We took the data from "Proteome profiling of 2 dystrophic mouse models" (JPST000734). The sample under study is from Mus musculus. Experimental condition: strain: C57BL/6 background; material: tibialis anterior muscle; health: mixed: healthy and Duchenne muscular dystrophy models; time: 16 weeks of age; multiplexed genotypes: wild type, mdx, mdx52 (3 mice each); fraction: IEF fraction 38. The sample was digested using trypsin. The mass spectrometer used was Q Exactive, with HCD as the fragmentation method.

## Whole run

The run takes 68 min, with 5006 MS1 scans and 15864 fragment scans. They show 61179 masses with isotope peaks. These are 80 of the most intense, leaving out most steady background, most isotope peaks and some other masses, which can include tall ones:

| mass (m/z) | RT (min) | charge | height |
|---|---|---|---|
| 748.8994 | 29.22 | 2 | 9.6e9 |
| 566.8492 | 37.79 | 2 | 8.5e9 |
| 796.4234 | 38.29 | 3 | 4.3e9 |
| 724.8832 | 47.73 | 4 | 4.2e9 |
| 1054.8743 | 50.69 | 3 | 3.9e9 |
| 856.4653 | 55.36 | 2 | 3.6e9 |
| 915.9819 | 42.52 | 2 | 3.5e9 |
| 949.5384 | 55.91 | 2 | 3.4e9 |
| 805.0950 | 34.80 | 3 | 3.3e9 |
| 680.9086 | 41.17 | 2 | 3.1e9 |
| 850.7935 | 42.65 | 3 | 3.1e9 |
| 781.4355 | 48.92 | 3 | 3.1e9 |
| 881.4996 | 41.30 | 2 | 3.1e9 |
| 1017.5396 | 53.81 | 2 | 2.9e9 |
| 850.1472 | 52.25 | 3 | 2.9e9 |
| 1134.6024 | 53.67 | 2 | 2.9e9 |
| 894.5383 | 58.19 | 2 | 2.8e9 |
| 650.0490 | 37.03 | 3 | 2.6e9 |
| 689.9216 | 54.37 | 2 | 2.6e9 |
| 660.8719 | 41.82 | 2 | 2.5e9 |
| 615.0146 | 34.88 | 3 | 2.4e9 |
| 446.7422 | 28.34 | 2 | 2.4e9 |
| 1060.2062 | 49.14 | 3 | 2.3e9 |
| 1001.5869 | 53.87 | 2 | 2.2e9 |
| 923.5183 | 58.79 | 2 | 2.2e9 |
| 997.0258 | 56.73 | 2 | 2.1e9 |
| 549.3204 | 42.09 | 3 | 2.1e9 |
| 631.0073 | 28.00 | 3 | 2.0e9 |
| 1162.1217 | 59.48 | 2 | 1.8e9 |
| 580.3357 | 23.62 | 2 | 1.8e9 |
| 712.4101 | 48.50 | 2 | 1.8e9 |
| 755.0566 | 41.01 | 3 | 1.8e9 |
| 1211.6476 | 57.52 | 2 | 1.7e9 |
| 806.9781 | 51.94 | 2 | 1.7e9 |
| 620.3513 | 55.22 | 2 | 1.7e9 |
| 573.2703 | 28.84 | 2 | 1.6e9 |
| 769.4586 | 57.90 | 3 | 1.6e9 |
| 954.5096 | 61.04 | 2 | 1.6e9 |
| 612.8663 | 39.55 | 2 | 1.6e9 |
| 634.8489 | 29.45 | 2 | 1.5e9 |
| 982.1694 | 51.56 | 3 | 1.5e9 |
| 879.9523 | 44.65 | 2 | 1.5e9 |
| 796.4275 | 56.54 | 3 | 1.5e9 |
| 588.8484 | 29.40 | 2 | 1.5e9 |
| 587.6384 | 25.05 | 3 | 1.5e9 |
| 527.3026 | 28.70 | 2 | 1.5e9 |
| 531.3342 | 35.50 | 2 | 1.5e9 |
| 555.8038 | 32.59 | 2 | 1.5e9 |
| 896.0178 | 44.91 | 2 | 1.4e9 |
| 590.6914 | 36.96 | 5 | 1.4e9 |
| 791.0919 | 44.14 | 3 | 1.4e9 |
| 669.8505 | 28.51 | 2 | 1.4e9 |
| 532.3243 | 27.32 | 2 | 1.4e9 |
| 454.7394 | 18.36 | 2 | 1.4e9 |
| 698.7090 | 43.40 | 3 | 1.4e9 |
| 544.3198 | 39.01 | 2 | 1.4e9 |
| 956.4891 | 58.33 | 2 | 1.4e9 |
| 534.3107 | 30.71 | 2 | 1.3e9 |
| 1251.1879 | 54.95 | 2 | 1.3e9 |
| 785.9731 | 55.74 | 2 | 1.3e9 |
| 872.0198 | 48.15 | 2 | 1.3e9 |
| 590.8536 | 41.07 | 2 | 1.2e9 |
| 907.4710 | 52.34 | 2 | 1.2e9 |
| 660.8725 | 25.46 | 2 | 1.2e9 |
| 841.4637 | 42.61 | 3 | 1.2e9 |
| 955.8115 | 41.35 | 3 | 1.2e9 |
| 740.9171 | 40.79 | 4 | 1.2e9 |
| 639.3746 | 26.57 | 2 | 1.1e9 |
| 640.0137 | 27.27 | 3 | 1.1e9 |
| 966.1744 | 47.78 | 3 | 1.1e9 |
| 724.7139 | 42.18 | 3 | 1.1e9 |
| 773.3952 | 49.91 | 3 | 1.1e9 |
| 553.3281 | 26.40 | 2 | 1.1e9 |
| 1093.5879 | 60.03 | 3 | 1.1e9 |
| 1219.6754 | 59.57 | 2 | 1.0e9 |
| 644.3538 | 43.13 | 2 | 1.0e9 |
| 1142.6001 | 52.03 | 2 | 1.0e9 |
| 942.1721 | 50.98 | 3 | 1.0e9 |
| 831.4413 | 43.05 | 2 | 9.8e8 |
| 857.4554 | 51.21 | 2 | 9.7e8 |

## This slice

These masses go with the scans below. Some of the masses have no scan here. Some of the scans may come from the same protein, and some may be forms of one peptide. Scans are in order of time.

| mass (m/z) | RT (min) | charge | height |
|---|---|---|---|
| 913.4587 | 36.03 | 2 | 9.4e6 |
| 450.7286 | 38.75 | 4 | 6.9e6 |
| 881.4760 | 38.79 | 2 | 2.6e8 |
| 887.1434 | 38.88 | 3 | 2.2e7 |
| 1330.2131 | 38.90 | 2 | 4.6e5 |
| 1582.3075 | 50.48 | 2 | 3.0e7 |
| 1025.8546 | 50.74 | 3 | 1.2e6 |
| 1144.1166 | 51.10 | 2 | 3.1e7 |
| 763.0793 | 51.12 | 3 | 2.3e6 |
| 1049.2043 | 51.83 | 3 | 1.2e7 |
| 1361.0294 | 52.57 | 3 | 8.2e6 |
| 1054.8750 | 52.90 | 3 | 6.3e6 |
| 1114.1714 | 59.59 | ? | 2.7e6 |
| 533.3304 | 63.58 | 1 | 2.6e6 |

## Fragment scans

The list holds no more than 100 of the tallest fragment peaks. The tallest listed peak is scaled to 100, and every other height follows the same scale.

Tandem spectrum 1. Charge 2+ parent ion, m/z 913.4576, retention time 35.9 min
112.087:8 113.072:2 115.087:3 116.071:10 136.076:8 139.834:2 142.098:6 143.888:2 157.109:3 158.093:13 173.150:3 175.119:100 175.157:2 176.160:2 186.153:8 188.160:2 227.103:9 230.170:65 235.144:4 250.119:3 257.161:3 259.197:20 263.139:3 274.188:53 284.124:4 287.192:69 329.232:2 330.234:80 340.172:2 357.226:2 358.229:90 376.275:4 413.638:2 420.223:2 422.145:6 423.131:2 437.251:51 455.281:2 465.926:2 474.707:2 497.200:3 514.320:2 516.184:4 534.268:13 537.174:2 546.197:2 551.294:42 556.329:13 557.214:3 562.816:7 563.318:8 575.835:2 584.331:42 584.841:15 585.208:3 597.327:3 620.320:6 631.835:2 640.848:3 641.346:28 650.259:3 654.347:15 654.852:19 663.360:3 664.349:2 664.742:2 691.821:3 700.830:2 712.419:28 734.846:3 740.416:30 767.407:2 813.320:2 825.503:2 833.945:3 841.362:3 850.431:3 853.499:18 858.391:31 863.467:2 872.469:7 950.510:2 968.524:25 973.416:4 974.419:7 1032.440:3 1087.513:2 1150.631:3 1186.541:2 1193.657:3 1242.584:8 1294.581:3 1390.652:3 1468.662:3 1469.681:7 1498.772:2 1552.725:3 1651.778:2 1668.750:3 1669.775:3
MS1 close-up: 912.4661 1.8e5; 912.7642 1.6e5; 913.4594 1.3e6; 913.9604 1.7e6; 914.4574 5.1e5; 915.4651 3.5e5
Identified fragments:
Imm-R-NH3 112.087
Imm-Y 136.076
y1-H2O 157.109
y1-NH3 158.093
y1 175.119
int PE 227.103
cleaved tag 230.170
int YV-CO 235.144
y2-NH3 257.161
a1 259.197
int YV 263.139
y2 274.188
int PEG 284.124
b1 287.192
a2 330.234
b2 358.229
y3-NH3 420.223
int RC(+47.98)N 422.145
int DRC(+47.98) 423.131
y3 437.251
b3 455.281
y4-NH3 534.268
int DRC(+47.98)N 537.174
y4 551.294
b9(2+) 562.816
b9(2+) isotope 563.318
int RC(+47.98)NY 585.208
b5 641.346
a6 712.419
y12(2+) 734.846
b6 740.416
a7 825.503
y6-NH3 841.362
b7 853.499
y6 858.391
b8-H2O 950.510
b8 968.524
y7 973.416
y10 1242.584
b12 1552.725
Putative IDs: {"(+229.16)-GAPEGVIDRC(+47.98)NYVR": "90%"}
Protein: Sarcoplasmic/endoplasmic reticulum calcium ATPase 1 (Atp2a1, Q8R429)

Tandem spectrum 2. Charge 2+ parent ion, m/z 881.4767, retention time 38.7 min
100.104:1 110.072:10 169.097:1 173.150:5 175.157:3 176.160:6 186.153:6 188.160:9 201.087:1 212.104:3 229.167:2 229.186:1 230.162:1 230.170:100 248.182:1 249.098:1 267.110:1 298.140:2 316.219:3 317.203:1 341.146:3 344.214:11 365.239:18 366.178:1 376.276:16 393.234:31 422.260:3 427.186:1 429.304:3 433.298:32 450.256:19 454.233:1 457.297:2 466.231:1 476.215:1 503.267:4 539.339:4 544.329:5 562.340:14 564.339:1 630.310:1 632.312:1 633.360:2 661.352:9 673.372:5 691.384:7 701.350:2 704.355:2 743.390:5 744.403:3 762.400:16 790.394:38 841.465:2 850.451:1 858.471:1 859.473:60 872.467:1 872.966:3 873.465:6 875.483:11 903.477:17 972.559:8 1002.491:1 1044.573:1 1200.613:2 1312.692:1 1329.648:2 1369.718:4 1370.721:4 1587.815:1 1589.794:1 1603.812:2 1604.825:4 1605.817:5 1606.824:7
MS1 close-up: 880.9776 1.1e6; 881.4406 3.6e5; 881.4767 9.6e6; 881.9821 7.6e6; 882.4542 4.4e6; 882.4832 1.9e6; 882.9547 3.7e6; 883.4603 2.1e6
Identified fragments:
int PA 169.097
int AE 201.087
int PN 212.104
cleaved tag 230.170
int PAE 298.140
int PNE 341.146
a1 365.239
y1 376.276
b1 393.234
a2 422.260
int PAEE 427.186
y2 433.298
b2 450.256
int PNEL 454.233
y3-H2O 544.329
y3 562.340
a4 633.360
b4 661.352
y4-H2O 673.372
y4 691.384
y5-H2O 744.403
a5 762.400
b5 790.394
y6-H2O 841.465
y6 859.473
parent-H2O(2+) 872.467
parent-NH3(2+) 872.966
parent-NH3(2+) isotope 873.465
a6 875.483
b6 903.477
y7 972.559
b9 1200.613
y10 1312.692
b10 1329.648
y11 1369.718
y11 isotope 1370.721
Putative IDs: {"(+229.16)-YGPNELPAEEGK(+229.16)": "99%"}
Protein: Sarcoplasmic/endoplasmic reticulum calcium ATPase 1 (Atp2a1, Q8R429)

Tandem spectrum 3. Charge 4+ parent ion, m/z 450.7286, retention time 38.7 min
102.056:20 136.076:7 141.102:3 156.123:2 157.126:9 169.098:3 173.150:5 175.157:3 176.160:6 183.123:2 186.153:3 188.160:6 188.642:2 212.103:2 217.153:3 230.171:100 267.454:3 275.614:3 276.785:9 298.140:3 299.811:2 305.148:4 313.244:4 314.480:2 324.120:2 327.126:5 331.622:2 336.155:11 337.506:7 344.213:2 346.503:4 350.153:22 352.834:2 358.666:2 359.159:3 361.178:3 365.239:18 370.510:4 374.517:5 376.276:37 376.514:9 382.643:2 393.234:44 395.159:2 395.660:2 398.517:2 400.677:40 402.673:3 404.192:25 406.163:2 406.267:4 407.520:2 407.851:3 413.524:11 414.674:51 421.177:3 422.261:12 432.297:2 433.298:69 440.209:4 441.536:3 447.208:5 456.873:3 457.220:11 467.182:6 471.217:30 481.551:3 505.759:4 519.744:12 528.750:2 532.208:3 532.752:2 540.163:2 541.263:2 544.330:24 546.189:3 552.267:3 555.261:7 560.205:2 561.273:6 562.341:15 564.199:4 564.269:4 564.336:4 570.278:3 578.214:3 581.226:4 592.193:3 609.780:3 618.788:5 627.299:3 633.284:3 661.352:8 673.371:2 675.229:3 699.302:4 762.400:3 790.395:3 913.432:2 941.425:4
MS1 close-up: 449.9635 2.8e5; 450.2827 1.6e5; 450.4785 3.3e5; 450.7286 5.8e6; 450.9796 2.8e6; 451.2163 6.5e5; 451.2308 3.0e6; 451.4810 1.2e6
Identified fragments: none
Putative IDs: unknown

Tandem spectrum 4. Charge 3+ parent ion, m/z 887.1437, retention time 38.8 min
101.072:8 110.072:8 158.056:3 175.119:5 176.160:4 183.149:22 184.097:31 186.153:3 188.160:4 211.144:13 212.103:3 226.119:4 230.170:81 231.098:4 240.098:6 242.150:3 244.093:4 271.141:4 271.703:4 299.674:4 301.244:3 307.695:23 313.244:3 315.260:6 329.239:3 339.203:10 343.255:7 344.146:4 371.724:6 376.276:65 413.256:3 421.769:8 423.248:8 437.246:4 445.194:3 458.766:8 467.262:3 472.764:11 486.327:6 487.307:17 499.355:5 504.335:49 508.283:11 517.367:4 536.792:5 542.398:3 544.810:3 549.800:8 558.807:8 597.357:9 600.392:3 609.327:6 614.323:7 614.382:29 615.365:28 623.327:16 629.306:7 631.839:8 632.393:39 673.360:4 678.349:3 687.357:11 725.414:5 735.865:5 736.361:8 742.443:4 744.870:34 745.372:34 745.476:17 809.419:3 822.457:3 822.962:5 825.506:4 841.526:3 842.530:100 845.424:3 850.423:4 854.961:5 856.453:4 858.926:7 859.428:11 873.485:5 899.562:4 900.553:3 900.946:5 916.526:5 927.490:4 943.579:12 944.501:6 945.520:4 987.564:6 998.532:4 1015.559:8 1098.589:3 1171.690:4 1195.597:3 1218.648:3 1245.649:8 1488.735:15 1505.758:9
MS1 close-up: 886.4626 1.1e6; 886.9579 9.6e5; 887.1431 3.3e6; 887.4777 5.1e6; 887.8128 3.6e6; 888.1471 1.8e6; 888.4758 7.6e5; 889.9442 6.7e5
Identified fragments:
Imm-Q 101.072
int PL-CO 183.149
int PL 211.144
cleaved tag 230.170
int TE 231.098
int LQ 242.150
int DQ 244.093
b3(2+) 307.695
a1 315.260
int PLQ 339.203
b1 343.255
int DK(+100.02) 344.146
b4(2+) 371.724
y1 376.276
y5-NH3(2+) 413.256
y5(2+) 421.769
b5(2+) 437.246
int DK(+100.02)T 445.194
int PLQQ 467.262
b6(2+) 472.764
y2-H2O 486.327
y2-NH3 487.307
b2 499.355
y2 504.335
b7(2+) 508.283
b8-H2O(2+) 549.800
b8(2+) 558.807
b3-NH3 597.357
b9-H2O(2+) 614.323
b3 614.382
y3-NH3 615.365
b9(2+) 623.327
y3 632.393
b10-H2O(2+) 678.349
b10(2+) 687.357
b4-NH3 725.414
b11-H2O(2+) 735.865
b11-NH3(2+) 736.361
b4 742.443
b11(2+) 744.870
b11(2+) isotope 745.372
y4 745.476
y5-NH3 825.506
y5 842.530
b5-NH3 856.453
b12(2+) 858.926
b12(2+) isotope 859.428
b5 873.485
b6-NH3 927.490
y6 943.579
a7 987.564
b7-NH3 998.532
b7 1015.559
b8-H2O 1098.589
y7 1171.690
b9 1245.649
b11 1488.735
Putative IDs: {"(+229.16)-IRDQMAATEQDK(+100.02)TPLQQK(+229.16)": "90%"}
Protein: Sarcoplasmic/endoplasmic reticulum calcium ATPase 1 (Atp2a1, Q8R429)

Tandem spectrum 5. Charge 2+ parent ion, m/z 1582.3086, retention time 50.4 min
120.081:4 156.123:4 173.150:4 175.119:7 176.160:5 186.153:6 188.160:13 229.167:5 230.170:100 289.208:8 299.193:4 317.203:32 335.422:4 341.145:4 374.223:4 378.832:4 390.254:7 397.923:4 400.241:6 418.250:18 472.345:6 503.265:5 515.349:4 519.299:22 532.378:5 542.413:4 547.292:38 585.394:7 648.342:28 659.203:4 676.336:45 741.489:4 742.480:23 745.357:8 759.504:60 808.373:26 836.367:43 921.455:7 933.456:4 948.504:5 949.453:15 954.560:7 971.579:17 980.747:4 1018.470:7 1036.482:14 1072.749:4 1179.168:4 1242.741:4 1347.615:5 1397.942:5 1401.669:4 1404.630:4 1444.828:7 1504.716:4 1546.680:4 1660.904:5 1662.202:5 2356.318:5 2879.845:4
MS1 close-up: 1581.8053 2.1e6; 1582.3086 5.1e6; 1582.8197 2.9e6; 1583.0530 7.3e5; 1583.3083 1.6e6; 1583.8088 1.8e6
Identified fragments:
Imm-F 120.081
y1 175.119
cleaved tag 230.170
a1 289.208
b1 317.203
int PDQ 341.145
a2 390.254
b2-H2O 400.241
b2 418.250
y2-NH3 515.349
a3 519.299
y2 532.378
b3 547.292
int QVK(+229.16) 585.394
a4 648.342
b4 676.336
y4-H2O 741.489
y4-NH3 742.480
y4 759.504
a5 808.373
b5 836.367
a6 921.455
b6 949.453
y6-NH3 954.560
y6 971.579
b7-H2O 1018.470
b7 1036.482
y9 1242.741
y11 1444.828
y13 1660.904
Putative IDs: {"(+229.16)-STEEC(+57.02)LSYFGVSETTGLTPDQVK(+229.16)R selected as M+1": "99%"}
Protein: Sarcoplasmic/endoplasmic reticulum calcium ATPase 1 (Atp2a1, Q8R429)

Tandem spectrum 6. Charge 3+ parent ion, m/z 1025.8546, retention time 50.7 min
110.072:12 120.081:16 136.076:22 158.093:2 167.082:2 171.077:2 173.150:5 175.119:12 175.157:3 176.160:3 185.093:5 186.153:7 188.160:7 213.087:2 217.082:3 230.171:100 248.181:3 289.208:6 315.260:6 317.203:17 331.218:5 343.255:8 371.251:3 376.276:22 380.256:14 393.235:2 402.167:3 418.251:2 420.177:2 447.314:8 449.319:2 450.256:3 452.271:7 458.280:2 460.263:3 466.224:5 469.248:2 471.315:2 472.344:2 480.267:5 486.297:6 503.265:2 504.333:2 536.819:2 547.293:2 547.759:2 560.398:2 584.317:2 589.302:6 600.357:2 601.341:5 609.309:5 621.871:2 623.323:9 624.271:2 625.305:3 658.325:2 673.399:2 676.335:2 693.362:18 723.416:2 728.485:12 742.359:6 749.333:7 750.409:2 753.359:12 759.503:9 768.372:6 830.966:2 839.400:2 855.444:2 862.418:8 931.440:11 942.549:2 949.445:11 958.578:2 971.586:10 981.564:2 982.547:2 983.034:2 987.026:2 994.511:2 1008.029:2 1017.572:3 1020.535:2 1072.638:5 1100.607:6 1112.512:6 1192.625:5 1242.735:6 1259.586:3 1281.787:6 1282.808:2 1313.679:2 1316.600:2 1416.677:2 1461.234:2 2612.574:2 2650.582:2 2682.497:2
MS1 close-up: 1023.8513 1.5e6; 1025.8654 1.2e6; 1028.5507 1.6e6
Identified fragments:
Imm-F 120.081
Imm-Y 136.076
y1-NH3 158.093
y1 175.119
cleaved tag 230.171
b1 331.218
y4(2+) 380.256
b2 460.263
y6(2+) 486.297
y7(2+) 536.819
b3 589.302
y9(2+) 621.871
b4 749.333
y4 759.503
y13(2+) 830.966
b5 862.418
b6-H2O 931.440
b6 949.445
y6 971.586
y16(2+) 982.547
y7 1072.638
b7 1112.512
y9 1242.735
b8 1259.586
b9 1316.600
Putative IDs: {"(+229.16)-TEEC(+57.02)LSYFGVSETTGLTPDQVK(+229.16)R": "90%"}
Protein: Sarcoplasmic/endoplasmic reticulum calcium ATPase 1 (Atp2a1, Q8R429)

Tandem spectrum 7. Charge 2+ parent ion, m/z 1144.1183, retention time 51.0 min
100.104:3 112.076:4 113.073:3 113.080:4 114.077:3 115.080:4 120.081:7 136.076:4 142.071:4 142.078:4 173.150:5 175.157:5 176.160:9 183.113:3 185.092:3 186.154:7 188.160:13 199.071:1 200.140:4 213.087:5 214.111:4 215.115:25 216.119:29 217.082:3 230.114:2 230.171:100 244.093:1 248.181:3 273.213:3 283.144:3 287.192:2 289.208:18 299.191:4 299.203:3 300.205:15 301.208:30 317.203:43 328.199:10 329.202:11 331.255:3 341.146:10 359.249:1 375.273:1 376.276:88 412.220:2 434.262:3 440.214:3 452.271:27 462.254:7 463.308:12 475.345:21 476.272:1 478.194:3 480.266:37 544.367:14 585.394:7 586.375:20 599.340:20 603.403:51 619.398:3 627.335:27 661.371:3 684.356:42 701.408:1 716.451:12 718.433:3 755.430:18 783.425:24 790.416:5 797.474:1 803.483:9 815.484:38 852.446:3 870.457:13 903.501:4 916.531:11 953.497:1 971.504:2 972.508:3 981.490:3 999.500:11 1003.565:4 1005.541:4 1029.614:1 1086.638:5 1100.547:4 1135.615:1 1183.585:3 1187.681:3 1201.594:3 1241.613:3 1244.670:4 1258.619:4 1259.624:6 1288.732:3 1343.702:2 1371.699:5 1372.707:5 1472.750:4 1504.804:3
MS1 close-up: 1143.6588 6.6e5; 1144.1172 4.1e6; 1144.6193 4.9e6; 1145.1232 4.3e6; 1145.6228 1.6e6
Identified fragments:
Imm-F 120.081
Imm-Y 136.076
int PD-CO 185.092
int SE-H2O 199.071
int PD 213.087
int SE 217.082
cleaved tag 230.171
int DQ 244.093
a1 289.208
b1 317.203
int PDQ 341.146
y1-NH3 359.249
y1 376.276
int PDQV 440.214
a2 452.271
b2-H2O 462.254
y2 475.345
b2 480.266
y3-H2O 585.394
y3-NH3 586.375
a3 599.340
y3 603.403
b3 627.335
b4 684.356
y4-NH3 701.408
y4 718.433
a5 755.430
b5 783.425
y5-H2O 797.474
y5 815.484
b6-H2O 852.446
b6 870.457
y6 916.531
a7 971.504
b7-H2O 981.490
b7 999.500
y7 1029.614
y8 1086.638
b8 1100.547
b9-H2O 1183.585
y9 1187.681
b9 1201.594
b10 1258.619
y10 1288.732
a11 1343.702
b11 1371.699
b11 isotope 1372.707
b12 1472.750
y12 1504.804
Putative IDs: {"(+229.16)-SYFGVSETTGLTPDQVK(+229.16)": "99%"}
Protein: Sarcoplasmic/endoplasmic reticulum calcium ATPase 1 (Atp2a1, Q8R429)

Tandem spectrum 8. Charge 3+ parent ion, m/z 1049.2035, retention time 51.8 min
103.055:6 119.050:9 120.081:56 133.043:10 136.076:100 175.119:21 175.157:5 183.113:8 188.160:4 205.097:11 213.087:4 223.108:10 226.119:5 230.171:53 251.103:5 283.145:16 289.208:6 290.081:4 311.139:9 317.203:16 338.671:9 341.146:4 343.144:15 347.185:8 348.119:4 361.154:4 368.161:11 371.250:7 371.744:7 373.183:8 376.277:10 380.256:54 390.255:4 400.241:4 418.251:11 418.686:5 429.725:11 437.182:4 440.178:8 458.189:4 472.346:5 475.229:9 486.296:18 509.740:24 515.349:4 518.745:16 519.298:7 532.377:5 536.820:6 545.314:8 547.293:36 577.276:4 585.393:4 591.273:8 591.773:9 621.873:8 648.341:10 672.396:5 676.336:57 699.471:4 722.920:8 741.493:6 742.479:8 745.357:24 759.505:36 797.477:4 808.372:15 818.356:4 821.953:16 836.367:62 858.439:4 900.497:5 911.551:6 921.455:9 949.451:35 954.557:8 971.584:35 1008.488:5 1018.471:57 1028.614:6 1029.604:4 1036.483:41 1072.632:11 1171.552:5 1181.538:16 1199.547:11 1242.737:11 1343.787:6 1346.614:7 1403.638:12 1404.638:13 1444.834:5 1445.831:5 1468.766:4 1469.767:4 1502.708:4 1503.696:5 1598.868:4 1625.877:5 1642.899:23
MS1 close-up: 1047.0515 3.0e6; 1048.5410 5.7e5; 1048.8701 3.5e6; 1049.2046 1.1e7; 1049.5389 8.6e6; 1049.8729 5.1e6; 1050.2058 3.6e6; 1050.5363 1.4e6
Identified fragments: none
Putative IDs: unidentified

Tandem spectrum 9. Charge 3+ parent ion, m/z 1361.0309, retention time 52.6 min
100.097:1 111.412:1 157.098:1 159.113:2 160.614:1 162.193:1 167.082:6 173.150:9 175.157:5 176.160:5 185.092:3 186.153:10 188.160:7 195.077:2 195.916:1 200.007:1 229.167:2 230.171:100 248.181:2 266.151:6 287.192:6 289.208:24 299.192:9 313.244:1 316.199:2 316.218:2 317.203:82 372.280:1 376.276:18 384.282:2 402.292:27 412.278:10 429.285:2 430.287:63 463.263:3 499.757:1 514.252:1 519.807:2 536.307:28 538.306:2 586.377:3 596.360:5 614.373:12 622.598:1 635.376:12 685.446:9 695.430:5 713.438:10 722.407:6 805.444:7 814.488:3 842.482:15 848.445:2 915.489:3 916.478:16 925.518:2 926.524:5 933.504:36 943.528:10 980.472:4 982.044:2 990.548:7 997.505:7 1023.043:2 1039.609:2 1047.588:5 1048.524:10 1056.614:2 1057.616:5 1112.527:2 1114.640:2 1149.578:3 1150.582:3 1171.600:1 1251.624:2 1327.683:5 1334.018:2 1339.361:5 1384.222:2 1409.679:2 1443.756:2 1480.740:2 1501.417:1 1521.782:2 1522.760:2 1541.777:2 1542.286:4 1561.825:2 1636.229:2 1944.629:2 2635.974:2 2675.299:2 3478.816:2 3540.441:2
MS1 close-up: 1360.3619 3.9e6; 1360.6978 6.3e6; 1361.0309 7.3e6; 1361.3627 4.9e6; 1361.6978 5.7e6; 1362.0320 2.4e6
Identified fragments:
int PS-CO 157.098
int PS-H2O 167.082
int PS 185.092
cleaved tag 230.171
a1 289.208
b1 317.203
y1 376.276
a2 402.292
b2-H2O 412.278
b2 430.287
int PSVET 514.252
y2 536.307
a4 586.377
b4-H2O 596.360
b4 614.373
y3 635.376
a5 685.446
b5-H2O 695.430
b5 713.438
y4 722.407
y5-CH4SO 805.444
a6 814.488
b6 842.482
b7-H2O 925.518
b7-H2O isotope 926.524
y6-CH4SO 933.504
b7 943.528
y6-NH3 980.472
y6 997.505
y7-CH4SO 1048.524
b8 1056.614
b8 isotope 1057.616
y7 1112.527
y8-CH4SO 1149.578
y8-CH4SO isotope 1150.582
y18-NH3(2+) 1251.624
y12-CH4SO 1521.782
b25(2+) 1541.777
b25(2+) isotope 1542.286
Putative IDs: {"(+229.16)-SLPSVETLGC(+57.02)TSVIC(+57.02)SDK(+229.16)TGTLTTN(+0.98)QM(+15.99)SVC(+57.02)K(+229.16) selected as M+2": "90%"}
Protein: Sarcoplasmic/endoplasmic reticulum calcium ATPase 1 (Atp2a1, Q8R429)

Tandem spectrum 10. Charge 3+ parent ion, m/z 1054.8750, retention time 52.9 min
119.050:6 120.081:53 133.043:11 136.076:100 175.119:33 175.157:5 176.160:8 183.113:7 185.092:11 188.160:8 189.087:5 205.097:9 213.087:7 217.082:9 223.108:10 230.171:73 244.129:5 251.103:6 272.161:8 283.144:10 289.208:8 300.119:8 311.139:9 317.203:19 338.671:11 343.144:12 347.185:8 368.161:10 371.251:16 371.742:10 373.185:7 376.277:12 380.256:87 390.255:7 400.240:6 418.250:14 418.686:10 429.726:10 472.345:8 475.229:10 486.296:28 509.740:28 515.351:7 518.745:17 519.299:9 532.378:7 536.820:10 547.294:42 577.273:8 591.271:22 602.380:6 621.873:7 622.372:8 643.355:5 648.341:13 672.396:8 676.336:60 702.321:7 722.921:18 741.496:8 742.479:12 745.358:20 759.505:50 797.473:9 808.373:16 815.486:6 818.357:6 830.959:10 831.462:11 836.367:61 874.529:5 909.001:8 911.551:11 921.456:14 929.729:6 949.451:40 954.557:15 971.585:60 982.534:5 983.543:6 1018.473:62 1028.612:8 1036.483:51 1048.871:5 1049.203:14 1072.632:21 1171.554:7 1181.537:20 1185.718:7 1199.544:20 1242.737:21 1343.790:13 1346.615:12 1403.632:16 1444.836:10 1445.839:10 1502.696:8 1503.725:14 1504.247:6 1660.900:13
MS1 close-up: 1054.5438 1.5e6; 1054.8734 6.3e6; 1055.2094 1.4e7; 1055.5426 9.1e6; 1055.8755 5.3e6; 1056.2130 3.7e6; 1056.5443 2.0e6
Compared with scan 6, this peptide measures about 87.06 Da heavier. Shared peaks include that scan's y6, y6(2+), y7, y7(2+), y9, y9(2+), y13(2+) and y16(2+). Moved by the same mass: scan 6's b6 to 1036.483 (b7 here), b9 to 1403.632 (b10 here).
Identified fragments:
Imm-F 120.081
Imm-C(cam) 133.043
Imm-Y 136.076
y1 175.119
int PD-CO 185.092
int SE-CO 189.087
int FG 205.097
int PD 213.087
int SE 217.082
int SY-CO 223.108
cleaved tag 230.171
int GVS 244.129
int SY 251.103
int TGL 272.161
int YF-CO 283.144
a1 289.208
int YF 311.139
b1 317.203
int YFG 368.161
y4-NH3(2+) 371.742
y4(2+) 380.256
a2 390.255
b2-H2O 400.240
b2 418.250
y6(2+) 486.296
y2-NH3 515.351
a3 519.299
y2 532.378
y7(2+) 536.820
b3 547.294
y9(2+) 621.873
y9(2+) isotope 622.372
a4 648.341
y10(2+) 672.396
b4 676.336
y11(2+) 722.921
y4-H2O 741.496
y4-NH3 742.479
y4 759.505
int PDQVK(+229.16) 797.473
a5 808.373
b5-H2O 818.357
y13(2+) 830.959
y13(2+) isotope 831.462
b5 836.367
y5 874.529
y15(2+) 909.001
a6 921.456
b6 949.451
y6-NH3 954.557
y6 971.585
y16(2+) 982.534
b7-H2O 1018.473
b7 1036.483
parent-H2O(3+) 1048.871
parent-NH3(3+) 1049.203
y7 1072.632
a8 1171.554
b8-H2O 1181.537
y8 1185.718
b8 1199.544
y9 1242.737
y10 1343.790
b9 1346.615
b10 1403.632
y11 1444.836
y11 isotope 1445.839
b11 1502.696
y13 1660.900
Putative IDs: {"(+229.16)-STEEC(+57.02)LSYFGVSETTGLTPDQVK(+229.16)R": "99%"}
Protein: Sarcoplasmic/endoplasmic reticulum calcium ATPase 1 (Atp2a1, Q8R429)

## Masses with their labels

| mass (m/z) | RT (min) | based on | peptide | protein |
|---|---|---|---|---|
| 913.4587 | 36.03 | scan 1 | (+229.16)-GAPEGVIDRC(+47.98)NYVR | Atp2a1 |
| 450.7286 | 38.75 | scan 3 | unlabelled | - |
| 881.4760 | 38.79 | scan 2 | (+229.16)-YGPNELPAEEGK(+229.16) | Atp2a1 |
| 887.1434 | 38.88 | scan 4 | (+229.16)-IRDQMAATEQDK(+100.02)TPLQQK(+229.16) | Atp2a1 |
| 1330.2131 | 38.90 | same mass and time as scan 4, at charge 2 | (+229.16)-IRDQMAATEQDK(+100.02)TPLQQK(+229.16) | Atp2a1 |
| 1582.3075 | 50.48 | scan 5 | (+229.16)-STEEC(+57.02)LSYFGVSETTGLTPDQVK(+229.16)R selected as M+1 | Atp2a1 |
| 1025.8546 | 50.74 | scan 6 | (+229.16)-TEEC(+57.02)LSYFGVSETTGLTPDQVK(+229.16)R | Atp2a1 |
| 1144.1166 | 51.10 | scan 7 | (+229.16)-SYFGVSETTGLTPDQVK(+229.16) | Atp2a1 |
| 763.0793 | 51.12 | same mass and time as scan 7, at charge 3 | (+229.16)-SYFGVSETTGLTPDQVK(+229.16) | Atp2a1 |
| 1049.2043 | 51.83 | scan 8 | unlabelled | - |
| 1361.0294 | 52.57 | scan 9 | (+229.16)-SLPSVETLGC(+57.02)TSVIC(+57.02)SDK(+229.16)TGTLTTN(+0.98)QM(+15.99)SVC(+57.02)K(+229.16) selected as M+2 | Atp2a1 |
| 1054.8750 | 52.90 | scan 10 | (+229.16)-STEEC(+57.02)LSYFGVSETTGLTPDQVK(+229.16)R | Atp2a1 |
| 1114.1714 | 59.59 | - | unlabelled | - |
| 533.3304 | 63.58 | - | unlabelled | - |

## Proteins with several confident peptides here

- Scans 1, 2, 4, 5, 6, 7, 9 and 10: 7 peptides of Sarcoplasmic/endoplasmic reticulum calcium ATPase 1 (Atp2a1, Q8R429). These scans cover residues 8-31, 36-47, 235-252, 335-365 and 516-529 of its 994 residues.